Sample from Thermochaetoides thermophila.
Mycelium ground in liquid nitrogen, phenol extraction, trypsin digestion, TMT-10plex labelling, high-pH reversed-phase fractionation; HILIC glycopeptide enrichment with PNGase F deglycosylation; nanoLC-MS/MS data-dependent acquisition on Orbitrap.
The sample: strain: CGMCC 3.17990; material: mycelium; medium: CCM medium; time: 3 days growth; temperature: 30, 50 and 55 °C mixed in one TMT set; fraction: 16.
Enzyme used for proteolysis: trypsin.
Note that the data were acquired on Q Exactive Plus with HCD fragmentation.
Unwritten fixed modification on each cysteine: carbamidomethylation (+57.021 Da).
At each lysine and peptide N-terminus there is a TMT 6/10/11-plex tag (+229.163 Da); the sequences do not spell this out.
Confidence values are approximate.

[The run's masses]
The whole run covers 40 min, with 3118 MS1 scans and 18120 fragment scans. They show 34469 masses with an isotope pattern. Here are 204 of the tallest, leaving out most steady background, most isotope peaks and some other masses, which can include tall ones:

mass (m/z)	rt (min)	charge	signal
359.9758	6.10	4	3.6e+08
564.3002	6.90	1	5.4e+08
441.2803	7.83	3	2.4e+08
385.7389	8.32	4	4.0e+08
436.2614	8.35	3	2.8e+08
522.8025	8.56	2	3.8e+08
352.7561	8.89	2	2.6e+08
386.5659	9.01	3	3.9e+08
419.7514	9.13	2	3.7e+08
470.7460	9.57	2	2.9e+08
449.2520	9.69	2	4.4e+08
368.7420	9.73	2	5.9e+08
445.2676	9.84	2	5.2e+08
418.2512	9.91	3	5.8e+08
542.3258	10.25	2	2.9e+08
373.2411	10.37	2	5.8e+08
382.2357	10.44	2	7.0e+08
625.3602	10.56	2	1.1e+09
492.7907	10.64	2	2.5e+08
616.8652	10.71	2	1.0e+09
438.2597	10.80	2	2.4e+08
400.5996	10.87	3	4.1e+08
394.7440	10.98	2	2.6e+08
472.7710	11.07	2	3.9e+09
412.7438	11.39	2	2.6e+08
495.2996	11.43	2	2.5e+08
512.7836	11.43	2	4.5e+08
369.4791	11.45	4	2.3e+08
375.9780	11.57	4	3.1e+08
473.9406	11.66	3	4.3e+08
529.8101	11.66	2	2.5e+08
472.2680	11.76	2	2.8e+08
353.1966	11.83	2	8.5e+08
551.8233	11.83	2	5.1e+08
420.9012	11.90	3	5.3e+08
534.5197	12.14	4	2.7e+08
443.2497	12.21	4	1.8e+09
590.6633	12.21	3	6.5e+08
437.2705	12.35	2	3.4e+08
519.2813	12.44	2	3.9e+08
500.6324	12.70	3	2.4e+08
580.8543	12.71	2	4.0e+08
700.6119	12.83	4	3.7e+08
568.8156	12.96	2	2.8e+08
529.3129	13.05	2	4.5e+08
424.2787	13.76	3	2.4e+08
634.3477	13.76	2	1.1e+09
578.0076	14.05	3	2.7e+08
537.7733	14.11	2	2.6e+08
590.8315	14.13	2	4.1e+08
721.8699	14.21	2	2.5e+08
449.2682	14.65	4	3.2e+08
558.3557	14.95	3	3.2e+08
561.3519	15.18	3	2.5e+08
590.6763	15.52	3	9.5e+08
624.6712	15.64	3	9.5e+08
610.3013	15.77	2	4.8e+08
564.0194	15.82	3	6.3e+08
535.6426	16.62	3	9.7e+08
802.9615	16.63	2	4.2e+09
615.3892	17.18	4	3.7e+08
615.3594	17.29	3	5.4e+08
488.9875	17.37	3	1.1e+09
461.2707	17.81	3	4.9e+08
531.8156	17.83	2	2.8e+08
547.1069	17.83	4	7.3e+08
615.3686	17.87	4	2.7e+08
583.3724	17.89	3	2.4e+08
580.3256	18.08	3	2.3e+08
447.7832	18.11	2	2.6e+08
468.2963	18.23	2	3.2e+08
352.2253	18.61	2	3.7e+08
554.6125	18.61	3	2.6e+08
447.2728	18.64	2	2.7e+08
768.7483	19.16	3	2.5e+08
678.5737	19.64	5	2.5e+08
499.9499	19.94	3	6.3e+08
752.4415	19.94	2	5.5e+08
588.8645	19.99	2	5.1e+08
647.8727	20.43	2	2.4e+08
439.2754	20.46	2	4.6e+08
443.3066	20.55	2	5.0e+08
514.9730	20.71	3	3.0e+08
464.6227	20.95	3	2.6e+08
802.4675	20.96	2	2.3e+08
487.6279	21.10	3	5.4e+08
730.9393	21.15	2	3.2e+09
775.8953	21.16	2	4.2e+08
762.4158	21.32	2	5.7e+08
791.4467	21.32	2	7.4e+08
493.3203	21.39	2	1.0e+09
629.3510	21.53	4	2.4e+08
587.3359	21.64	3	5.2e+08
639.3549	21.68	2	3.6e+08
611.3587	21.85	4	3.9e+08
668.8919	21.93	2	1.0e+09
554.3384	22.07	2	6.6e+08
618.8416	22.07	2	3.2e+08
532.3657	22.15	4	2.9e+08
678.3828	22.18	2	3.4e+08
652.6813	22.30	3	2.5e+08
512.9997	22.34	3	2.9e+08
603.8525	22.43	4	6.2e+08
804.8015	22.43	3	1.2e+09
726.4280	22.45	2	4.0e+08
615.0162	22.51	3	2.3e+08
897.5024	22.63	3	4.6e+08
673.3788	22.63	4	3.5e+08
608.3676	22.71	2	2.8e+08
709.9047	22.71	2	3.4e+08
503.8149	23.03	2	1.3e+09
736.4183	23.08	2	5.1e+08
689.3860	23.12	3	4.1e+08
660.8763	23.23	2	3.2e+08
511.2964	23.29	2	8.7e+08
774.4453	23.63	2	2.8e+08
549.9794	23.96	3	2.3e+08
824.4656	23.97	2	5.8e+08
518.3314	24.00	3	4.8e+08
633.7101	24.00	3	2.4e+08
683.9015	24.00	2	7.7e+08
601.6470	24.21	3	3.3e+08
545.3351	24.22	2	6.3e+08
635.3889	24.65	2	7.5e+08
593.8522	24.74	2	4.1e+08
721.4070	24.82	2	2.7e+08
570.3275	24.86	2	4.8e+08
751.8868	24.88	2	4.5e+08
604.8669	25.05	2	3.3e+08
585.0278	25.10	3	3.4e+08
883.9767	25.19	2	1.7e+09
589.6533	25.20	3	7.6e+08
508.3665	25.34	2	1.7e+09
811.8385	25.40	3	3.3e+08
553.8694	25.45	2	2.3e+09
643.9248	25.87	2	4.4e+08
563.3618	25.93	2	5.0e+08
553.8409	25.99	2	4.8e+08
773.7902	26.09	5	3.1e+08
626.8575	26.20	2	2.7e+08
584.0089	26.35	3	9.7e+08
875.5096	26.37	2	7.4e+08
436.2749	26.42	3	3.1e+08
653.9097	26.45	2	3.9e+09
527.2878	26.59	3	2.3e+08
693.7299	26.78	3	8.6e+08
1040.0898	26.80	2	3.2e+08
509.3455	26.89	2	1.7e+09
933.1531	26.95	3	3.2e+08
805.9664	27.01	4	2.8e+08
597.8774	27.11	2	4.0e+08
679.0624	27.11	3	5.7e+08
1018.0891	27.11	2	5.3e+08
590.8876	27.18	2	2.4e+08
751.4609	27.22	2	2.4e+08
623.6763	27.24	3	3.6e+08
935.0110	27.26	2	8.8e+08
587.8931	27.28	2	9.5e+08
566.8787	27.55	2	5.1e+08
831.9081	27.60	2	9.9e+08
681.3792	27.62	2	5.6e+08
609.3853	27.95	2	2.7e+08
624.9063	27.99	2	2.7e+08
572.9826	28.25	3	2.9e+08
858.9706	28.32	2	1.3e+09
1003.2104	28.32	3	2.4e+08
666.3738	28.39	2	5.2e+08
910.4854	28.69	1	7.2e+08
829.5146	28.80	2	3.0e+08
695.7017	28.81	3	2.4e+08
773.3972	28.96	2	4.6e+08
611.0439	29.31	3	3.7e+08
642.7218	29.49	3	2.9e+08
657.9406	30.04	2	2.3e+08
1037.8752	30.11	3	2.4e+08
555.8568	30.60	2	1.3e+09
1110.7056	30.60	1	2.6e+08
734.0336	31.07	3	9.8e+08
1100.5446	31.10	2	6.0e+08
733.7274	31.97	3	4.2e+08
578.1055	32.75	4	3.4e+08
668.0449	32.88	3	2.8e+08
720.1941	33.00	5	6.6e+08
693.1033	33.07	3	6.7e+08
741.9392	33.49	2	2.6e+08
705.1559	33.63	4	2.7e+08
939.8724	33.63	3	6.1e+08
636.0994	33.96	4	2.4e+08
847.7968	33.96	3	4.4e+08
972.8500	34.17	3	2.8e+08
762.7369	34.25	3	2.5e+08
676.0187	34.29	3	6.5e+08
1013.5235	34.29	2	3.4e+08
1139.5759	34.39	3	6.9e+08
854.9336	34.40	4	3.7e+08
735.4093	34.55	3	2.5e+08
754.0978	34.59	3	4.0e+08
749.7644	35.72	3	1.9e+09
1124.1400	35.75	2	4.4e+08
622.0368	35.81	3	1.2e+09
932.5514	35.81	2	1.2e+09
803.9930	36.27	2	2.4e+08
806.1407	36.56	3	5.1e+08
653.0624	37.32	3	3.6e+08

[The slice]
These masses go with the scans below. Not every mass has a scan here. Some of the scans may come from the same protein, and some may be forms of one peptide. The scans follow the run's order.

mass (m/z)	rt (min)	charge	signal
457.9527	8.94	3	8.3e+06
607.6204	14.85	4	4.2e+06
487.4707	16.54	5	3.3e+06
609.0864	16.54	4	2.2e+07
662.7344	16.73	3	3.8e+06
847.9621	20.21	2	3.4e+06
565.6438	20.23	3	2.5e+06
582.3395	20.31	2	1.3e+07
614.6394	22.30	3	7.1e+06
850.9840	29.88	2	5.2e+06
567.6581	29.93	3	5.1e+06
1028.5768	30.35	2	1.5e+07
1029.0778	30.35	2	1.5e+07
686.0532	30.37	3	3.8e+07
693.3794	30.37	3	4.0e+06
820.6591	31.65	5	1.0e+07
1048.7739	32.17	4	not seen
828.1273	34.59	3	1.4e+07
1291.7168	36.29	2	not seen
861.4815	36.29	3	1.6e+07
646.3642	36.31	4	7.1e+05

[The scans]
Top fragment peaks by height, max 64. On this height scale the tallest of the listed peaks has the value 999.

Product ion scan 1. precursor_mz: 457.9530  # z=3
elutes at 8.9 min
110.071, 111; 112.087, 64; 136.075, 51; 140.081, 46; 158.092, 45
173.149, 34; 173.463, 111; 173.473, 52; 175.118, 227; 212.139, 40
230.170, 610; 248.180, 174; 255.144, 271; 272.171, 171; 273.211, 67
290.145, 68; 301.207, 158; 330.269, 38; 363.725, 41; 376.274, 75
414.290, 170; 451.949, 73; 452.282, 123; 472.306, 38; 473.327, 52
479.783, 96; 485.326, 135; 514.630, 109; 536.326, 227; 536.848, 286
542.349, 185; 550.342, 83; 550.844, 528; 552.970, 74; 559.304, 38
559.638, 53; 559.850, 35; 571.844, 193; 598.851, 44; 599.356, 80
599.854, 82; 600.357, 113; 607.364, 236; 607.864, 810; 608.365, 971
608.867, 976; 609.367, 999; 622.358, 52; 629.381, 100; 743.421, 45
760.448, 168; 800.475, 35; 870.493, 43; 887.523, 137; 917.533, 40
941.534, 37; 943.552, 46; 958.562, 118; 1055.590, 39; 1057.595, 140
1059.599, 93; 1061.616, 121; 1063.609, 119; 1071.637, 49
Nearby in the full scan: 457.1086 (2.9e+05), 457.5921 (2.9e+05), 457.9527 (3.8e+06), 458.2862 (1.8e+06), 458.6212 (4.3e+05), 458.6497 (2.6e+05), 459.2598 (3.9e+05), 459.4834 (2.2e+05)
Best match: ALAGSNKPR, 99%
From: Mitochondrial intermediate peptidase (CTHT_0053100, G0SDV2, Chaetomium thermophilum)
Annotation: y1 at 175.12; y2 at 272.17; y6 at 887.52; y7 at 958.56; y7^2 at 479.78; y8 at 1071.64; y8^2 at 536.33; b1 at 301.21; b2 at 414.29; b3 at 485.33; b4 at 542.35; b5 at 629.38; b6 at 743.42; b7^2 at 550.84; y1-NH3 at 158.09; y2-NH3 at 255.14; y4-NH3^2 at 363.73; y6-NH3 at 870.49; y7-NH3 at 941.53; a1 at 273.21; prec-H2O^3 at 451.95; prec-NH3^3 at 452.28; imm R-NH3 at 112.09; cleaved tag at 230.17

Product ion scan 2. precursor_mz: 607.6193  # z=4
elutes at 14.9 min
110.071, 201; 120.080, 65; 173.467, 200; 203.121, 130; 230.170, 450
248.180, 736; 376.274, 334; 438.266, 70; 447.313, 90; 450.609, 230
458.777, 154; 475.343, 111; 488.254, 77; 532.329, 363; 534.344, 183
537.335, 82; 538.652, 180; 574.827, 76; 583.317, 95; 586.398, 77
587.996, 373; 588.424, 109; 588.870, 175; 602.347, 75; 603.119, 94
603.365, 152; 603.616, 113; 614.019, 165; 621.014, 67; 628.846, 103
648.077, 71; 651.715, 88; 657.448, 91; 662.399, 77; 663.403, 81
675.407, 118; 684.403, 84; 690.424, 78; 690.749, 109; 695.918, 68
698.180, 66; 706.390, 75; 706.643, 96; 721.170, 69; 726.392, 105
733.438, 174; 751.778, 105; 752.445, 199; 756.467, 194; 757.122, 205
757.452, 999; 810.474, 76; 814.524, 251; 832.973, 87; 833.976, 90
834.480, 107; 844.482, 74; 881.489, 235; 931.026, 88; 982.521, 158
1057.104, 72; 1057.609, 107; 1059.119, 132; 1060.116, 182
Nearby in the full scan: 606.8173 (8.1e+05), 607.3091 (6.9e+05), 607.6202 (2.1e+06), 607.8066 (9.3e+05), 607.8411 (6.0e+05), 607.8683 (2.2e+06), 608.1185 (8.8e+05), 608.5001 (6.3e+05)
Best match: Q[Deamidated]EAKPNEKPELVK, 98%
From: 40S ribosomal protein s15-like protein (CTHT_0009120, G0S084, Chaetomium thermophilum)
Annotation: y1 at 376.27; y2 at 475.34; y3 at 588.42; y5 at 814.52; y6^2 at 586.40; y9^2 at 756.47; y12^3 at 690.42; b2 at 488.25; b4^2 at 458.78; b7^2 at 628.85; b8^3 at 538.65; b10^3 at 614.02; b11^3 at 651.72; prec-H2O^4 at 603.12; prec-NH3^4 at 603.37; cleaved tag at 230.17; prec-NH3^4 isotope at 603.62

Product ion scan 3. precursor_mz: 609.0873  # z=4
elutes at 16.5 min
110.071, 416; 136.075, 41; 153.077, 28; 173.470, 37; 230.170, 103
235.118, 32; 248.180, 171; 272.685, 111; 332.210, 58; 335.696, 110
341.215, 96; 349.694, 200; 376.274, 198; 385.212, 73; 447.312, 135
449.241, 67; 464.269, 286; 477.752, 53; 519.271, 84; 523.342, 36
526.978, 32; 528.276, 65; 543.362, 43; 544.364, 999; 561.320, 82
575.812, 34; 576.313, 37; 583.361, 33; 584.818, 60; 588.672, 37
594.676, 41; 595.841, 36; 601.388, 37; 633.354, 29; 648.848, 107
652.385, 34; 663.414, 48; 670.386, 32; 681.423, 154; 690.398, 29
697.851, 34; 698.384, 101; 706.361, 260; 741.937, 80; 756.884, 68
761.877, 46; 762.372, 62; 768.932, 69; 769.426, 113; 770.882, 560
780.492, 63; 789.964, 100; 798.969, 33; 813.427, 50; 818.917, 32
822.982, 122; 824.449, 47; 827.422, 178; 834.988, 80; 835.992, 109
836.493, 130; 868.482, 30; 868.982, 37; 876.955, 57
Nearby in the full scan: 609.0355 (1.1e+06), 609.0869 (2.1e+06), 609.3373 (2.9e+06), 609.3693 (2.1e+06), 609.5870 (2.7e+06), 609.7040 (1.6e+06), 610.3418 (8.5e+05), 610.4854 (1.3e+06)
Best match: AYPHAQGTLQDEIVHPAK, 99%
From: Dehydrogenase-like protein (CTHT_0011480, G0S0W5, Chaetomium thermophilum)
Annotation: y1 at 376.27; y2 at 447.31; y3 at 544.36; y3^2 at 272.69; y4 at 681.42; y4^2 at 341.22; y5 at 780.49; y9^2 at 633.35; y12^2 at 768.93; y14^2 at 868.48; b2 at 464.27; b3 at 561.32; b4 at 698.38; b4^2 at 349.69; b5^2 at 385.21; b6^2 at 449.24; b7^2 at 477.75; b8^2 at 528.28; b9^2 at 584.82; b10^2 at 648.85; b11^2 at 706.36; b12^2 at 770.88; b13^2 at 827.42; b14^2 at 876.96; y4-H2O at 663.41; y13-NH3^2 at 824.45; b8-H2O^2 at 519.27; b9-H2O^2 at 575.81; b11-NH3^2 at 697.85; b12-H2O^2 at 761.88; b12-NH3^2 at 762.37; b13-NH3^2 at 818.92; a4 at 670.39; int. PH at 235.12; imm H at 110.07; imm Y at 136.08; cleaved tag at 230.17; b9-H2O^2 isotope at 576.31; y14^2 isotope at 868.98

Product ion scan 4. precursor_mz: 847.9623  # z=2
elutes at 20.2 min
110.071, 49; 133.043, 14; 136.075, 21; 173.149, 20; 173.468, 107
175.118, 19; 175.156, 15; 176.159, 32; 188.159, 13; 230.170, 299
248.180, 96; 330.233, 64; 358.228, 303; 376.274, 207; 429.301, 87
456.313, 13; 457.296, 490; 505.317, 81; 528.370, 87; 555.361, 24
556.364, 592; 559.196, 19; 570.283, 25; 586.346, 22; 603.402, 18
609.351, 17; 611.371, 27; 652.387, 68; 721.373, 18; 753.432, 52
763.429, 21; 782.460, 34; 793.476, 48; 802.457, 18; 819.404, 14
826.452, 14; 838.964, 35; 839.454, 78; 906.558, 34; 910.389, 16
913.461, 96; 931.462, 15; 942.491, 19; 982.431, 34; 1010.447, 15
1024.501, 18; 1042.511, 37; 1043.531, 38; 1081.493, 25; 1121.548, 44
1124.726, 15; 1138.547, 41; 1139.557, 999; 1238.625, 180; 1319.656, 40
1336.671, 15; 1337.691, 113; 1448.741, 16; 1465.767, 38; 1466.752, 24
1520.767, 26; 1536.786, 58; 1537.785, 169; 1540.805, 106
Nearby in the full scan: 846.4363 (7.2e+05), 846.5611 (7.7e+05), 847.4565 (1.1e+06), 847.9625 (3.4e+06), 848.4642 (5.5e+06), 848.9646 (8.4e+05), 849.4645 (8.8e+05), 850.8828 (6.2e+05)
Best match: QVVPECTFEK, 99%
From: Transcription initiation factor TFIIE (Alpha subunit)-like protein (CTHT_0066340, G0SGH4, Chaetomium thermophilum)
Annotation: y1 at 376.27; y2 at 505.32; y3 at 652.39; y4 at 753.43; y5 at 913.46; y6 at 1042.51; y7 at 1139.56; y7^2 at 570.28; y8 at 1238.63; y9 at 1337.69; b1 at 358.23; b2 at 457.30; b3 at 556.36; b5 at 782.46; b6 at 942.49; b7 at 1043.53; b9 at 1319.66; y6-H2O at 1024.50; y7-H2O at 1121.55; a1 at 330.23; a2 at 429.30; a3 at 528.37; prec-NH3^2 at 839.45; imm C(cam) at 133.04; cleaved tag at 230.17

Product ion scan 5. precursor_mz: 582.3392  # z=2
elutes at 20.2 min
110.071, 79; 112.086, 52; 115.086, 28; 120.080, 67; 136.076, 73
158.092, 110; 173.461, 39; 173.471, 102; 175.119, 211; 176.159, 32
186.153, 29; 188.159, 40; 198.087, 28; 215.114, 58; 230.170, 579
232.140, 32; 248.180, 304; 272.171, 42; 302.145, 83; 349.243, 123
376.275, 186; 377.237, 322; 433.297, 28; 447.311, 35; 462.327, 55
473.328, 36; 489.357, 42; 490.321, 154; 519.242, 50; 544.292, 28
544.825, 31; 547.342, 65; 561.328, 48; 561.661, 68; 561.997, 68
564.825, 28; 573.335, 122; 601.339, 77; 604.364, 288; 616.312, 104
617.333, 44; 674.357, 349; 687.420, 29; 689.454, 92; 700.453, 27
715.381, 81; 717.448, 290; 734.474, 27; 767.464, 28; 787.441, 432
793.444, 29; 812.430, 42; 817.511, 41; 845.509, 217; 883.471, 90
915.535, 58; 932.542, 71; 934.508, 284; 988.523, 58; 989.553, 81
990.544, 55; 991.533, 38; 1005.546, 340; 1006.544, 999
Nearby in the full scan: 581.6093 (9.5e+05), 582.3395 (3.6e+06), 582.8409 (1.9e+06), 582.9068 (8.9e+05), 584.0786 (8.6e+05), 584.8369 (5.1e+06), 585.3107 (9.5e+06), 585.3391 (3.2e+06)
Best match: FIGGLQSGR, 99%
From: Pyridoxal phosphate homeostasis protein (CTHT_0007390, G0RYP2, Chaetomium thermophilum)
Annotation: y1 at 175.12; y2 at 232.14; y6 at 617.33; y7 at 674.36; y8 at 787.44; b1 at 377.24; b2 at 490.32; b3 at 547.34; b4 at 604.36; b5 at 717.45; b6 at 845.51; b7 at 932.54; b8 at 989.55; y1-NH3 at 158.09; y2-NH3 at 215.11; y3-NH3 at 302.15; a1 at 349.24; a2 at 462.33; a5 at 689.45; a6 at 817.51; prec-H2O^2 at 573.34; imm R-NH3 at 112.09; imm F at 120.08; cleaved tag at 230.17

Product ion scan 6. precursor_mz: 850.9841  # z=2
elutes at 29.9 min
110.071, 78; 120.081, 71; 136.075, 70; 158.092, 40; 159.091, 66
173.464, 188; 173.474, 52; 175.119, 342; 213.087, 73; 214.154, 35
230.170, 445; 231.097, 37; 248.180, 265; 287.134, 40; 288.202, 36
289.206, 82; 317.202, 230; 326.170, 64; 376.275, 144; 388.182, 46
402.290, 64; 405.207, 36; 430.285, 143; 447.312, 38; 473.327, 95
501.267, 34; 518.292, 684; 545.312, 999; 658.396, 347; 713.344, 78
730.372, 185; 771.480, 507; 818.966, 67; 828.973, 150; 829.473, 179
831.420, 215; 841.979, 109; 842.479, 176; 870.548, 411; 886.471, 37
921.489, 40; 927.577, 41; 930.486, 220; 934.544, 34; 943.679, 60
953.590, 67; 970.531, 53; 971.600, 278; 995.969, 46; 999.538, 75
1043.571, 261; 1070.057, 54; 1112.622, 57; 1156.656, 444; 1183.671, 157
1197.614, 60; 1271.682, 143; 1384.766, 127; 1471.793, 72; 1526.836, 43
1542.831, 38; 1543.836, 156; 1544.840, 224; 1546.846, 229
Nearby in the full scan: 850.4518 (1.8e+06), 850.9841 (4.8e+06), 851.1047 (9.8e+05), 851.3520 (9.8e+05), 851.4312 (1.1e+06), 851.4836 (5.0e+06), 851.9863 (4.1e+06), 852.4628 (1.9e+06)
Best match: SLDILVTPDLTER, 99%
From: RBR-type E3 ubiquitin transferase (CTHT_0017500, G0S2K0, Chaetomium thermophilum)
Annotation: y1 at 175.12; y3 at 405.21; y4 at 518.29; y6 at 730.37; y7 at 831.42; y8 at 930.49; y9 at 1043.57; y10 at 1156.66; y11 at 1271.68; y12 at 1384.77; b1 at 317.20; b2 at 430.29; b3 at 545.31; b4 at 658.40; b5 at 771.48; b6 at 870.55; b7 at 971.60; b9 at 1183.67; b12 at 1526.84; y1-NH3 at 158.09; y2-NH3 at 287.13; y3-NH3 at 388.18; y4-NH3 at 501.27; y6-NH3 at 713.34; b7-H2O at 953.59; a1 at 289.21; a2 at 402.29; prec-H2O^2 at 841.98; int. PD at 213.09; int. TE at 231.10; int. PDL at 326.17; cleaved tag at 230.17; prec-H2O^2 isotope at 842.48

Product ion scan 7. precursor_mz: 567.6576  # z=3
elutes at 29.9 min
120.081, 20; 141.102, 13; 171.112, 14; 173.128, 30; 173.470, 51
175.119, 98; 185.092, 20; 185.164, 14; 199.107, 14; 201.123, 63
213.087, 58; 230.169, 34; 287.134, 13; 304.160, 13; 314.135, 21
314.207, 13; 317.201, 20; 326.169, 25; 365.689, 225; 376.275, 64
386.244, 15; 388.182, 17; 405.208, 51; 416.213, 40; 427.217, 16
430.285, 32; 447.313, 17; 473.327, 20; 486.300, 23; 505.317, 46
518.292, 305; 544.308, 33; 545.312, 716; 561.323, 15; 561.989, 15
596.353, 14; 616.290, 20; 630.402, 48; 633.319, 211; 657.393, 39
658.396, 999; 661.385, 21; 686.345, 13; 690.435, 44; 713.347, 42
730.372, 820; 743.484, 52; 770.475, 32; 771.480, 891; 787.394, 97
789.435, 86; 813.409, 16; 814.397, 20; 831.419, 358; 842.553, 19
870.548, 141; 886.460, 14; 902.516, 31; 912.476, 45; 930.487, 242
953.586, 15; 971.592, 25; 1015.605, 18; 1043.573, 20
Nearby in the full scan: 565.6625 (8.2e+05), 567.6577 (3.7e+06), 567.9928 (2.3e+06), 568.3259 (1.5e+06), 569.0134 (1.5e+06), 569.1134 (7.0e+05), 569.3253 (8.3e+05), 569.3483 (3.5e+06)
Same neutral mass as scan 6, in a different charge state and at about the same time. Recurring here: scan 6's b7, y1, y3, y4, y6, y7, y8 and y9.
Best match: SLDILVTPDLTER, 99%
From: RBR-type E3 ubiquitin transferase (CTHT_0017500, G0S2K0, Chaetomium thermophilum)
Annotation: y1 at 175.12; y2 at 304.16; y3 at 405.21; y4 at 518.29; y5 at 633.32; y6 at 730.37; y6^2 at 365.69; y7 at 831.42; y7^2 at 416.21; y8 at 930.49; y9 at 1043.57; b1 at 317.20; b2 at 430.29; b3 at 545.31; b4 at 658.40; b5 at 771.48; b6 at 870.55; b7 at 971.59; y2-NH3 at 287.13; y3-NH3 at 388.18; y5-NH3 at 616.29; y6-NH3 at 713.35; y7-H2O at 813.41; y7-NH3 at 814.40; y8-H2O at 912.48; b7-H2O at 953.59; a4 at 630.40; a5 at 743.48; a6 at 842.55; int. TP-CO at 171.11; int. VT-CO at 173.13; int. PD-CO at 185.09; int. TP at 199.11; int. VT at 201.12; int. PD at 213.09; int. TPD at 314.14; int. LVT at 314.21; int. PDL at 326.17; int. TPDL at 427.22; cleaved tag at 230.17

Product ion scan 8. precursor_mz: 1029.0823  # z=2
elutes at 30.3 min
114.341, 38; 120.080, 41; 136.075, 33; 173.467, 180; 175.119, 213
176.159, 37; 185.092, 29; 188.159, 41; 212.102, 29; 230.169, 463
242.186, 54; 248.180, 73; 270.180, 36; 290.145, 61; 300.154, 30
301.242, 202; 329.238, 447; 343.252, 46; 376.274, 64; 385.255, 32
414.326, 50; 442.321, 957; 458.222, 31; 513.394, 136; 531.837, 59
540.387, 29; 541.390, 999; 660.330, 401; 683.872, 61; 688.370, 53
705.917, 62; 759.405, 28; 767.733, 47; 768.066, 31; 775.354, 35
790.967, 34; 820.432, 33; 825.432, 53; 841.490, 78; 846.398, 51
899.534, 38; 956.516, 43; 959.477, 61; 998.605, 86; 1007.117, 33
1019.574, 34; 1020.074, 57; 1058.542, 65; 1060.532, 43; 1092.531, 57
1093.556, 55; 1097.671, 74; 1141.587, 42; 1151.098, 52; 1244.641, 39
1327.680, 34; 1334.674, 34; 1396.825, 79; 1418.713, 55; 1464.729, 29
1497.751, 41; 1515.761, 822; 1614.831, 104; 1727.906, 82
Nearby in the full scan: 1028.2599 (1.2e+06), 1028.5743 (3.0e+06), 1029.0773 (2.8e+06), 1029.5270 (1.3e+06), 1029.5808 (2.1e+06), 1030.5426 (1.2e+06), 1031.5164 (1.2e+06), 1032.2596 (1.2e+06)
Best match: VLVPSSSVVIADIQEDR with an M+1 precursor, 99%
From: Dehydrogenase-like protein (CTHT_0011480, G0S0W5, Chaetomium thermophilum)
Annotation: y1 at 175.12; y2 at 290.15; y5 at 660.33; y6 at 775.35; y7 at 846.40; y8 at 959.48; y9 at 1058.54; y11 at 1244.64; y13 at 1418.71; y14 at 1515.76; y15 at 1614.83; y16 at 1727.91; b1 at 329.24; b2 at 442.32; b3 at 541.39; b7 at 899.53; b8 at 998.61; b9 at 1097.67; b12 at 1396.83; y14-H2O at 1497.75; a1 at 301.24; a2 at 414.33; a3 at 513.39; prec-H2O^2 at 1019.57; int. PS at 185.09; int. IAD at 300.15; int. PSSSV at 458.22; cleaved tag at 230.17; prec-H2O^2 isotope at 1020.07

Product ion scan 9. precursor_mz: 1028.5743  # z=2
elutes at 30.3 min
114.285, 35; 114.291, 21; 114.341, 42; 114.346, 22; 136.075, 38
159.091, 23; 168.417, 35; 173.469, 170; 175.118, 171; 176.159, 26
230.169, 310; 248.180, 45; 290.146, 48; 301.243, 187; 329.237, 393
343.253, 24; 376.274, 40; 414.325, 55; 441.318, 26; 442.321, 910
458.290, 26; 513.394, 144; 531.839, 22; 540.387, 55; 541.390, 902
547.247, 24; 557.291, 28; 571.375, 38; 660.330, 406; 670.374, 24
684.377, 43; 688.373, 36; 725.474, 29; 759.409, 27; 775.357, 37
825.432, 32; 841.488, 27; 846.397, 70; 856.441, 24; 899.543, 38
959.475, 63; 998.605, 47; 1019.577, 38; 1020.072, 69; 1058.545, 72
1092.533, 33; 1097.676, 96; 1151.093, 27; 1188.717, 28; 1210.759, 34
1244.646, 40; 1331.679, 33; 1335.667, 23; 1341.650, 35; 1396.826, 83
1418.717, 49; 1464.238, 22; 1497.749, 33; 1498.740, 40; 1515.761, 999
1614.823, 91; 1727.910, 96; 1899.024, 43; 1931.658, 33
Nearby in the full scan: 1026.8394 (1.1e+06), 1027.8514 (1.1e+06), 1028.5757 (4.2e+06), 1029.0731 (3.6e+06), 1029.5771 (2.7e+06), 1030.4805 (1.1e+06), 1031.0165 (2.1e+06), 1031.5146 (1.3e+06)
Best match: VLVPSSSVVIADIQEDR, 99%
From: Dehydrogenase-like protein (CTHT_0011480, G0S0W5, Chaetomium thermophilum)
Annotation: y1 at 175.12; y2 at 290.15; y4 at 547.25; y5 at 660.33; y6 at 775.36; y7 at 846.40; y8 at 959.48; y9 at 1058.55; y11 at 1244.65; y12 at 1331.68; y13 at 1418.72; y14 at 1515.76; y15 at 1614.82; y16 at 1727.91; b1 at 329.24; b2 at 442.32; b3 at 541.39; b5 at 725.47; b7 at 899.54; b8 at 998.61; b9 at 1097.68; b10 at 1210.76; b12 at 1396.83; y14-H2O at 1497.75; y14-NH3 at 1498.74; a1 at 301.24; a2 at 414.33; a3 at 513.39; prec-H2O^2 at 1019.58; prec-NH3^2 at 1020.07; int. PSSSVV at 557.29; cleaved tag at 230.17

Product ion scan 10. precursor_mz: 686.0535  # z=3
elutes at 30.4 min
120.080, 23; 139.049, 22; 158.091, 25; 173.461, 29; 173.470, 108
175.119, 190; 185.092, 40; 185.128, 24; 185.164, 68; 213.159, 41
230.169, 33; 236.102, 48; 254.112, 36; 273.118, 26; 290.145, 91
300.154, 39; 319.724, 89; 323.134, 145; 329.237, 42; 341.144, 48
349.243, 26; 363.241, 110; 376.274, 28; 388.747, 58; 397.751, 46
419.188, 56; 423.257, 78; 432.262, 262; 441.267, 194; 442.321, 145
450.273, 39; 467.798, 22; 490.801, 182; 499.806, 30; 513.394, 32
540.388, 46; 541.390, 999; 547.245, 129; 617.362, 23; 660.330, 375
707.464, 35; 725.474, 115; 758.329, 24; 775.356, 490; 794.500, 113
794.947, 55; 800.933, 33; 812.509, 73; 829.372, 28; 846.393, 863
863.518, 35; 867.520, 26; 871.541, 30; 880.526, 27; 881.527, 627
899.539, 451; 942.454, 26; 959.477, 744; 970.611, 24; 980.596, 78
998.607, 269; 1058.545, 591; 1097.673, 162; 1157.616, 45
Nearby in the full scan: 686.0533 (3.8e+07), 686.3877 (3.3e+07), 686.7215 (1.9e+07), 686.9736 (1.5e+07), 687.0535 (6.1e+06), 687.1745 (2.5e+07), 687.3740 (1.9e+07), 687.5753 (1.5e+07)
The same neutral mass as scan 9, in a different charge state and at about the same time. Recurring here: that scan's y1, y2, y4, y5, y6, y7, y8 and y9.
Best match: VLVPSSSVVIADIQEDR, 99%
From: Dehydrogenase-like protein (CTHT_0011480, G0S0W5, Chaetomium thermophilum)
Annotation: y1 at 175.12; y2 at 290.15; y3 at 419.19; y4 at 547.25; y5 at 660.33; y6 at 775.36; y7 at 846.39; y8 at 959.48; y9 at 1058.55; y10 at 1157.62; b1 at 329.24; b2 at 442.32; b3 at 541.39; b5 at 725.47; b6 at 812.51; b7 at 899.54; b8 at 998.61; b9 at 1097.67; y1-NH3 at 158.09; y2-NH3 at 273.12; y6-NH3 at 758.33; y7-NH3 at 829.37; y8-NH3 at 942.45; b5-H2O at 707.46; b6-H2O at 794.50; b7-H2O at 881.53; b8-H2O at 980.60; a3 at 513.39; a7 at 871.54; a8 at 970.61; int. PS at 185.09; int. IA at 185.13; int. LV-CO at 185.16; int. LV at 213.16; int. IAD at 300.15; cleaved tag at 230.17

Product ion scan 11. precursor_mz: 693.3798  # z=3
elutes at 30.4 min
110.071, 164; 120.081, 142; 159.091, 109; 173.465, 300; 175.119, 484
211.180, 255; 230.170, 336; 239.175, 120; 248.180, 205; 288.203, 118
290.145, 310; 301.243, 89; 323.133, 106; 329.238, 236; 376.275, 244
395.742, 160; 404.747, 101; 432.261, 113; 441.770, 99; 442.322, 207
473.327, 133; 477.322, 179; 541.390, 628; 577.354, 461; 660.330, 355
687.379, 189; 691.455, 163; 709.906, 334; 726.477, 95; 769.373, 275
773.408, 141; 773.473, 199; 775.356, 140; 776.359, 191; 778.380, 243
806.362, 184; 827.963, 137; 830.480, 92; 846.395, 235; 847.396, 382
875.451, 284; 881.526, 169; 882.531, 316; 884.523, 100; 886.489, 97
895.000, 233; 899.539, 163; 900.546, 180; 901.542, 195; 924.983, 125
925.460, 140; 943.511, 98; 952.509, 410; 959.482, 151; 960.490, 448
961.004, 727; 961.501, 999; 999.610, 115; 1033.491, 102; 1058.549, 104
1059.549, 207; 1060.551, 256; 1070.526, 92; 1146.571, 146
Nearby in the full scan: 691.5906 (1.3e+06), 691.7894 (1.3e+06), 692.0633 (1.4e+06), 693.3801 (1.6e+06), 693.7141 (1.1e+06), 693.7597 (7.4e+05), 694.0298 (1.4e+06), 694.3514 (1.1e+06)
Best match: no confident match

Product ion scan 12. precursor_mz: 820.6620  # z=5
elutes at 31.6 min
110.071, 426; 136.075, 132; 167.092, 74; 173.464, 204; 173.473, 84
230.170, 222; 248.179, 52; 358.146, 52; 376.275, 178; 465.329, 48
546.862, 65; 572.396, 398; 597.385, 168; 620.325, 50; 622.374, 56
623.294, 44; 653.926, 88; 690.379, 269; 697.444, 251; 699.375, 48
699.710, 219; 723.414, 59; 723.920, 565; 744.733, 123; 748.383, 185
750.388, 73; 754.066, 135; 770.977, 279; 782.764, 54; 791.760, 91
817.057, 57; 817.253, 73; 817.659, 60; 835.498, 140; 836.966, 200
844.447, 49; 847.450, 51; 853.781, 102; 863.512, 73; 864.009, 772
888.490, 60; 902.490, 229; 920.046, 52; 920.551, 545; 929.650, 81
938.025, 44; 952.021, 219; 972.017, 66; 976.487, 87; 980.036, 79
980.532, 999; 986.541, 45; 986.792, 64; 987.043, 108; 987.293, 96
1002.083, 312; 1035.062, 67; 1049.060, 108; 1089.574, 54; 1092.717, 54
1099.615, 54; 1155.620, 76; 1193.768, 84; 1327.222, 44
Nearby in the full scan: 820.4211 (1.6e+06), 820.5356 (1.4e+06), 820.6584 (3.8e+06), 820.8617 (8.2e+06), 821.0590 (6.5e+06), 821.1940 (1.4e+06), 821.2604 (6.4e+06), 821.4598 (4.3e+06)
Best match: EFNQVEIKPEMVGHYLGEFSITYKPVK, 99%
From: 40S ribosomal protein s15-like protein (CTHT_0009120, G0S084, Chaetomium thermophilum)
Annotation: y1 at 376.28; y3 at 572.40; y4 at 929.65; y4^2 at 465.33; y5 at 1092.72; y5^2 at 546.86; y6 at 1193.77; y6^2 at 597.39; y7^2 at 653.93; y8^2 at 697.44; y9^2 at 770.98; y10^2 at 835.50; y11^2 at 864.01; y12^2 at 920.55; y13^2 at 1002.08; y19^2 at 1327.22; b3 at 620.33; b4 at 748.38; b5 at 847.45; b6 at 976.49; b7 at 1089.57; b8^2 at 723.92; b10^2 at 836.97; b11^2 at 902.49; b12^2 at 952.02; b13^2 at 980.53; b14^2 at 1049.06; b14^3 at 699.71; b15^3 at 754.07; b16^3 at 791.76; b18^3 at 853.78; b13-NH3^2 at 972.02; prec-H2O^5 at 817.06; prec-NH3^5 at 817.25; int. TYK at 622.37; imm H at 110.07; imm Y at 136.08; cleaved tag at 230.17

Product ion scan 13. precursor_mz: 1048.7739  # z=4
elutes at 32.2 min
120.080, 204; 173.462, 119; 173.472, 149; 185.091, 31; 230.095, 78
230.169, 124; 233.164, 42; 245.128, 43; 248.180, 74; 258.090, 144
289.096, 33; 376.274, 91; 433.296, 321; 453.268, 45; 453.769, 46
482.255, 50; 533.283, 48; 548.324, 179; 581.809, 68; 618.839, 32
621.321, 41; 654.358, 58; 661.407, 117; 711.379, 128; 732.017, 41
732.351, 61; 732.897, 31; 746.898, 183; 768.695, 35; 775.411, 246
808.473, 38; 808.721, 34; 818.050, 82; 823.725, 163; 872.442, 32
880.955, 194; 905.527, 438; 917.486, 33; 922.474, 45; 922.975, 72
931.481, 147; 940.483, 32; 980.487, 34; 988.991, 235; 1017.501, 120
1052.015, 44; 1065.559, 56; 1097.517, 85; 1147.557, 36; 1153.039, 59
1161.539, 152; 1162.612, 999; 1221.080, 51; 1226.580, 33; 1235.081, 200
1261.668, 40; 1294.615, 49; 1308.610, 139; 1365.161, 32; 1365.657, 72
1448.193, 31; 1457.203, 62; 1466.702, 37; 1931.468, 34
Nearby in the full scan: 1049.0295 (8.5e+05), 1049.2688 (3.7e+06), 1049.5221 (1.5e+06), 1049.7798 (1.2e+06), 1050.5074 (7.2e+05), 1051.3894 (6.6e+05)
Best match: HDRPGLLSMANAGPNTN[Deamidated]GCQFFITTVPCPFLDGK, 98%
From: Peptidyl-prolyl cis-trans isomerase (CTHT_0058210, G0SCS0, Chaetomium thermophilum)
Annotation: y1 at 376.27; y2 at 433.30; y3 at 548.32; y4 at 661.41; y5 at 808.47; y7 at 1065.56; y7^2 at 533.28; y8 at 1162.61; y8^2 at 581.81; y9 at 1261.67; b2 at 482.26; b9^2 at 618.84; b10^2 at 654.36; b11^2 at 711.38; b12^2 at 746.90; b13^2 at 775.41; b15^2 at 880.96; b16^2 at 931.48; b16^3 at 621.32; b17^2 at 988.99; b18^2 at 1017.50; b19^2 at 1097.52; b19^3 at 732.02; b20^2 at 1161.54; b21^2 at 1235.08; b21^3 at 823.73; b22^2 at 1308.61; b23^2 at 1365.16; b15-NH3^2 at 872.44; b16-H2O^2 at 922.47; b16-NH3^2 at 922.98; b17-NH3^2 at 980.49; b20-NH3^2 at 1153.04; b21-NH3^2 at 1226.58; b25-H2O^2 at 1457.20; int. PC-CO at 230.10; int. PF at 245.13; int. PC at 258.09; int. CQ at 289.10; imm F at 120.08; cleaved tag at 230.17; b19^3 isotope at 732.35; b23^2 isotope at 1365.66

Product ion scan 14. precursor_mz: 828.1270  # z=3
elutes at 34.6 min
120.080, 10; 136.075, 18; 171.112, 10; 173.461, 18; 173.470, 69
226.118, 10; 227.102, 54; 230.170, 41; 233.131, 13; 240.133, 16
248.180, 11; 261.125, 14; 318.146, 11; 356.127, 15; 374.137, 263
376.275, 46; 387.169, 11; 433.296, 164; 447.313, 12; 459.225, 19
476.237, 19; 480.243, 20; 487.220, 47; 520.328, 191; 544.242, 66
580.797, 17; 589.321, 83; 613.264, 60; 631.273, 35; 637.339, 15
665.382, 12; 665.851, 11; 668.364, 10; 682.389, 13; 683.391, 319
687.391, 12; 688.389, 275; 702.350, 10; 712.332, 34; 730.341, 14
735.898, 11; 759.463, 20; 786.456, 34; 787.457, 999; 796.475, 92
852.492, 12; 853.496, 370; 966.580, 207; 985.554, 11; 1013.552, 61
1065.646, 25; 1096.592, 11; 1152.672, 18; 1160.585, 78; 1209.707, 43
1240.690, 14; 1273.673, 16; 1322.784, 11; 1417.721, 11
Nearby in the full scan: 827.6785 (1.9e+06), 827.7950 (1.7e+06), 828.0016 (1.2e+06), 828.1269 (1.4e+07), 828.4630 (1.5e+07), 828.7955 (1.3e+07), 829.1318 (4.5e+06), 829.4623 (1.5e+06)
Best match: DMIVVPEM[Oxidation]IGSVIGIYSGK, 99%
From: 40S ribosomal protein s15-like protein (CTHT_0009120, G0S084, Chaetomium thermophilum)
Annotation: y1 at 376.28; y2 at 433.30; y3 at 520.33; y4 at 683.39; y5 at 796.48; y6 at 853.50; y7 at 966.58; y8 at 1065.65; y9 at 1152.67; y10 at 1209.71; y11 at 1322.78; b2 at 476.24; b3 at 589.32; b4 at 688.39; b5 at 787.46; b7 at 1013.55; b8 at 1160.59; b9 at 1273.67; b11 at 1417.72; y4-H2O at 665.38; b8-CH4SO at 1096.59; a5 at 759.46; a7 at 985.55; int. IG at 171.11; int. PE at 227.10; int. M[Oxidation]I-CO at 233.13; int. M[Oxidation]I at 261.13; int. M[Oxidation]IG at 318.15; int. PEM[Oxidation]-H2O at 356.13; int. PEM[Oxidation] at 374.14; int. PEM[Oxidation]I at 487.22; int. PEM[Oxidation]IG at 544.24; int. PEM[Oxidation]IGS at 631.27; imm Y at 136.08; cleaved tag at 230.17

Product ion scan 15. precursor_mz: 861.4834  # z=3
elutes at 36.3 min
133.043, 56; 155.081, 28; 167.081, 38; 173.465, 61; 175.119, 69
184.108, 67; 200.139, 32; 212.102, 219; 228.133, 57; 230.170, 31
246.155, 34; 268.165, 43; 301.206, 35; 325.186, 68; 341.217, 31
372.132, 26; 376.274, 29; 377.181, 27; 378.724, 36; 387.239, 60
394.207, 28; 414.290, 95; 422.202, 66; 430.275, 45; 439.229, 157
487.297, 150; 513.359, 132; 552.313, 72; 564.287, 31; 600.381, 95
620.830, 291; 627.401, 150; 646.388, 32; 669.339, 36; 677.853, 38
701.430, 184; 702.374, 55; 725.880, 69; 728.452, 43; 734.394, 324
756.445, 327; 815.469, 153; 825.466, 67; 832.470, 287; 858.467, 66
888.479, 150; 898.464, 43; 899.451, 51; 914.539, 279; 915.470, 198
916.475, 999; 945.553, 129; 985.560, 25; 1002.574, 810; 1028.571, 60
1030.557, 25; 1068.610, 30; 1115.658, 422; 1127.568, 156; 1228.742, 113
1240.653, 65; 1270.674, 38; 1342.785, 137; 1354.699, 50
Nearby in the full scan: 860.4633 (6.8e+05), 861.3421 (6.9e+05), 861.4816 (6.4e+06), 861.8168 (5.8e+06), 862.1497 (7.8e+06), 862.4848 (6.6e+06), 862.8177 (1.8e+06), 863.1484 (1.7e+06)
Best match: AIVNECPNLNLLGLMTIGAIAR, 99%
From: Pyridoxal phosphate homeostasis protein (CTHT_0007390, G0RYP2, Chaetomium thermophilum)
Annotation: y1 at 175.12; y2 at 246.16; y4 at 430.28; y5 at 487.30; y6 at 600.38; y7 at 701.43; y8 at 832.47; y9 at 945.55; y10 at 1002.57; y11 at 1115.66; y12 at 1228.74; y13 at 1342.79; b1 at 301.21; b2 at 414.29; b3 at 513.36; b4 at 627.40; b5 at 756.45; b6 at 916.48; b8 at 1127.57; b9 at 1240.65; b10 at 1354.70; y16-NH3^2 at 825.47; b6-H2O at 898.46; b6-NH3 at 899.45; a5 at 728.45; a6 at 888.48; int. PN-CO at 184.11; int. NL-CO at 200.14; int. PN at 212.10; int. NL at 228.13; int. PNL at 325.19; int. LNL at 341.22; int. CPN at 372.13; int. PNLN at 439.23; int. PNLNL at 552.31; imm C(cam) at 133.04; cleaved tag at 230.17

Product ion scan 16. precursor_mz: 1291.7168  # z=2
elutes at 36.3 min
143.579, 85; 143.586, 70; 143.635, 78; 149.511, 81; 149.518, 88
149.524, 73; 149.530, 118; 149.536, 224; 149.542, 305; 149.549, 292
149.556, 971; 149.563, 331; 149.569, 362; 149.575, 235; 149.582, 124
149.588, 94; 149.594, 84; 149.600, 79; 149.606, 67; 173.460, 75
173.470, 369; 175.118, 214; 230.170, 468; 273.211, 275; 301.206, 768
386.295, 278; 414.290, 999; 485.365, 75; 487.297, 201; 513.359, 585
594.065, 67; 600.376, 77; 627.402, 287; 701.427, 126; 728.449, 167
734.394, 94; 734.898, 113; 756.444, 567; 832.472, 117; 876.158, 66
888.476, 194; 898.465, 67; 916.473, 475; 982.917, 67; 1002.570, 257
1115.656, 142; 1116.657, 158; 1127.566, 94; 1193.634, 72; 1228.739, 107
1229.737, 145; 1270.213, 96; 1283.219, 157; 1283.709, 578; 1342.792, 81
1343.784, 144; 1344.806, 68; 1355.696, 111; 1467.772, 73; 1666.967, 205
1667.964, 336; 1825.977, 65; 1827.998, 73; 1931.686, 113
The same neutral mass as scan 15, in a different charge state and at about the same time. Recurring here: scan 15's y5, y6, y7, y8, y10, y11, y12 and y13.
Best match: AIVNECPNLNLLGLMTIGAIAR, 99%
From: Pyridoxal phosphate homeostasis protein (CTHT_0007390, G0RYP2, Chaetomium thermophilum)
Annotation: y1 at 175.12; y5 at 487.30; y6 at 600.38; y7 at 701.43; y8 at 832.47; y10 at 1002.57; y11 at 1115.66; y12 at 1228.74; y13 at 1342.79; y16 at 1666.97; b1 at 301.21; b2 at 414.29; b3 at 513.36; b4 at 627.40; b5 at 756.44; b6 at 916.47; b8 at 1127.57; b11 at 1467.77; b6-H2O at 898.47; a1 at 273.21; a2 at 386.30; a3 at 485.37; a5 at 728.45; a6 at 888.48; cleaved tag at 230.17; y11 isotope at 1116.66; y12 isotope at 1229.74; y16 isotope at 1667.96

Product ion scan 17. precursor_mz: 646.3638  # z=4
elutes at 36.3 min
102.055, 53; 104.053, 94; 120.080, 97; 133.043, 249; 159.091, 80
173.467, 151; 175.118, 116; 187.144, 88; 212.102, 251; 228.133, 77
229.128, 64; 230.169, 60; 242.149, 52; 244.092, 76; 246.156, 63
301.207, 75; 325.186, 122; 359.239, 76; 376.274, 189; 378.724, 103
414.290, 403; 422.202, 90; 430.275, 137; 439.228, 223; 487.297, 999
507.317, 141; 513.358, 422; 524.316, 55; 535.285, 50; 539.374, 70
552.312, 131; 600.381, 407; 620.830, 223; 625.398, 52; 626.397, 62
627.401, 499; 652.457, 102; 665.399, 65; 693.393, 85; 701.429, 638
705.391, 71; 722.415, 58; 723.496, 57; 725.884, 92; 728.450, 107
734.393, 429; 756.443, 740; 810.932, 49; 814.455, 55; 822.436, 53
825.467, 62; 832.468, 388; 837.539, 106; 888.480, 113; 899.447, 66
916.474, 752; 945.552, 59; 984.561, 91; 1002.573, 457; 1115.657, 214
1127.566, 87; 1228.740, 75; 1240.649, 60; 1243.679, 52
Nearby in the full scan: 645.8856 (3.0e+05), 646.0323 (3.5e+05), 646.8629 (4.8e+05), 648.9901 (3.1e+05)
Same neutral mass as scan 15, at another charge and at about the same time. Recurring here: scan 15's y5, y6, y7, y8, y9, y10, y11 and y12.
Best match: AIVNECPNLNLLGLMTIGAIAR, 99%
From: Pyridoxal phosphate homeostasis protein (CTHT_0007390, G0RYP2, Chaetomium thermophilum)
Annotation: y1 at 175.12; y2 at 246.16; y3 at 359.24; y4 at 430.28; y5 at 487.30; y6 at 600.38; y7 at 701.43; y8 at 832.47; y9 at 945.55; y10 at 1002.57; y11 at 1115.66; y12 at 1228.74; b1 at 301.21; b2 at 414.29; b3 at 513.36; b4 at 627.40; b5 at 756.44; b6 at 916.47; b8 at 1127.57; b9 at 1240.65; y2-NH3 at 229.13; y8-H2O at 814.46; y10-H2O at 984.56; y16-NH3^2 at 825.47; b6-NH3 at 899.45; a5 at 728.45; a6 at 888.48; int. PN at 212.10; int. NL at 228.13; int. IGA at 242.15; int. NE at 244.09; int. PNL at 325.19; int. PNLN at 439.23; int. PNLNL at 552.31; int. PNLNLL at 665.40; imm E at 102.06; imm M at 104.05; imm C(cam) at 133.04; cleaved tag at 230.17

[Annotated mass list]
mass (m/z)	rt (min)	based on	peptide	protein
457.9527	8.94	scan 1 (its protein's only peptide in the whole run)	ALAGSNKPR	Mitochondrial intermediate peptidase (G0SDV2) (rests on one peptide)
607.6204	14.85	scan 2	Q[Deamidated]EAKPNEKPELVK	40S ribosomal protein s15-like protein (G0S084)
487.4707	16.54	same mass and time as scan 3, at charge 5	AYPHAQGTLQDEIVHPAK	Dehydrogenase-like protein (G0S0W5)
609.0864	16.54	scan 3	AYPHAQGTLQDEIVHPAK	Dehydrogenase-like protein (G0S0W5)
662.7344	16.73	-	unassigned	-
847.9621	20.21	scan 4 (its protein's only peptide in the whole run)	QVVPECTFEK	Transcription initiation factor TFIIE (Alpha subunit)-like protein (G0SGH4) (rests on one peptide)
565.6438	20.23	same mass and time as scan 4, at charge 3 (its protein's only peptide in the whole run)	QVVPECTFEK	Transcription initiation factor TFIIE (Alpha subunit)-like protein (G0SGH4) (rests on one peptide)
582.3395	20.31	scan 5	FIGGLQSGR	Pyridoxal phosphate homeostasis protein (G0RYP2)
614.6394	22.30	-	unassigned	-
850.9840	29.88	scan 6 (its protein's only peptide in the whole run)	SLDILVTPDLTER	RBR-type E3 ubiquitin transferase (G0S2K0) (rests on one peptide)
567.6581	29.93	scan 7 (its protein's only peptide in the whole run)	SLDILVTPDLTER	RBR-type E3 ubiquitin transferase (G0S2K0) (rests on one peptide)
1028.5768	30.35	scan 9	VLVPSSSVVIADIQEDR	Dehydrogenase-like protein (G0S0W5)
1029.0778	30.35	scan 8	VLVPSSSVVIADIQEDR with an M+1 precursor	Dehydrogenase-like protein (G0S0W5)
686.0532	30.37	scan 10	VLVPSSSVVIADIQEDR	Dehydrogenase-like protein (G0S0W5)
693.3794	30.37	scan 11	unassigned	-
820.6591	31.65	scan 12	EFNQVEIKPEMVGHYLGEFSITYKPVK	40S ribosomal protein s15-like protein (G0S084)
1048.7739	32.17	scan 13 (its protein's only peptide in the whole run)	HDRPGLLSMANAGPNTN[Deamidated]GCQFFITTVPCPFLDGK	Peptidyl-prolyl cis-trans isomerase (G0SCS0) (rests on one peptide)
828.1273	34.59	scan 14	DMIVVPEM[Oxidation]IGSVIGIYSGK	40S ribosomal protein s15-like protein (G0S084)
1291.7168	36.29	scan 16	AIVNECPNLNLLGLMTIGAIAR	Pyridoxal phosphate homeostasis protein (G0RYP2)
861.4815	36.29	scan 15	AIVNECPNLNLLGLMTIGAIAR	Pyridoxal phosphate homeostasis protein (G0RYP2)
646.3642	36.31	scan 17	AIVNECPNLNLLGLMTIGAIAR	Pyridoxal phosphate homeostasis protein (G0RYP2)

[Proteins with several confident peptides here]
- Scans 2, 12 and 14: 3 peptides of 40S ribosomal protein s15-like protein (CTHT_0009120, G0S084, Chaetomium thermophilum). These scans cover residues 73-85 and 90-135 of its 153 residues.
- Scans 3, 8, 9 and 10: 2 peptides of Dehydrogenase-like protein (CTHT_0011480, G0S0W5, Chaetomium thermophilum). These scans cover residues 9-26 and 82-98 of its 222 residues.
- Scans 5, 15, 16 and 17: 2 peptides of Pyridoxal phosphate homeostasis protein (CTHT_0007390, G0RYP2, Chaetomium thermophilum). These scans cover residues 88-96 and 167-188 of its 263 residues.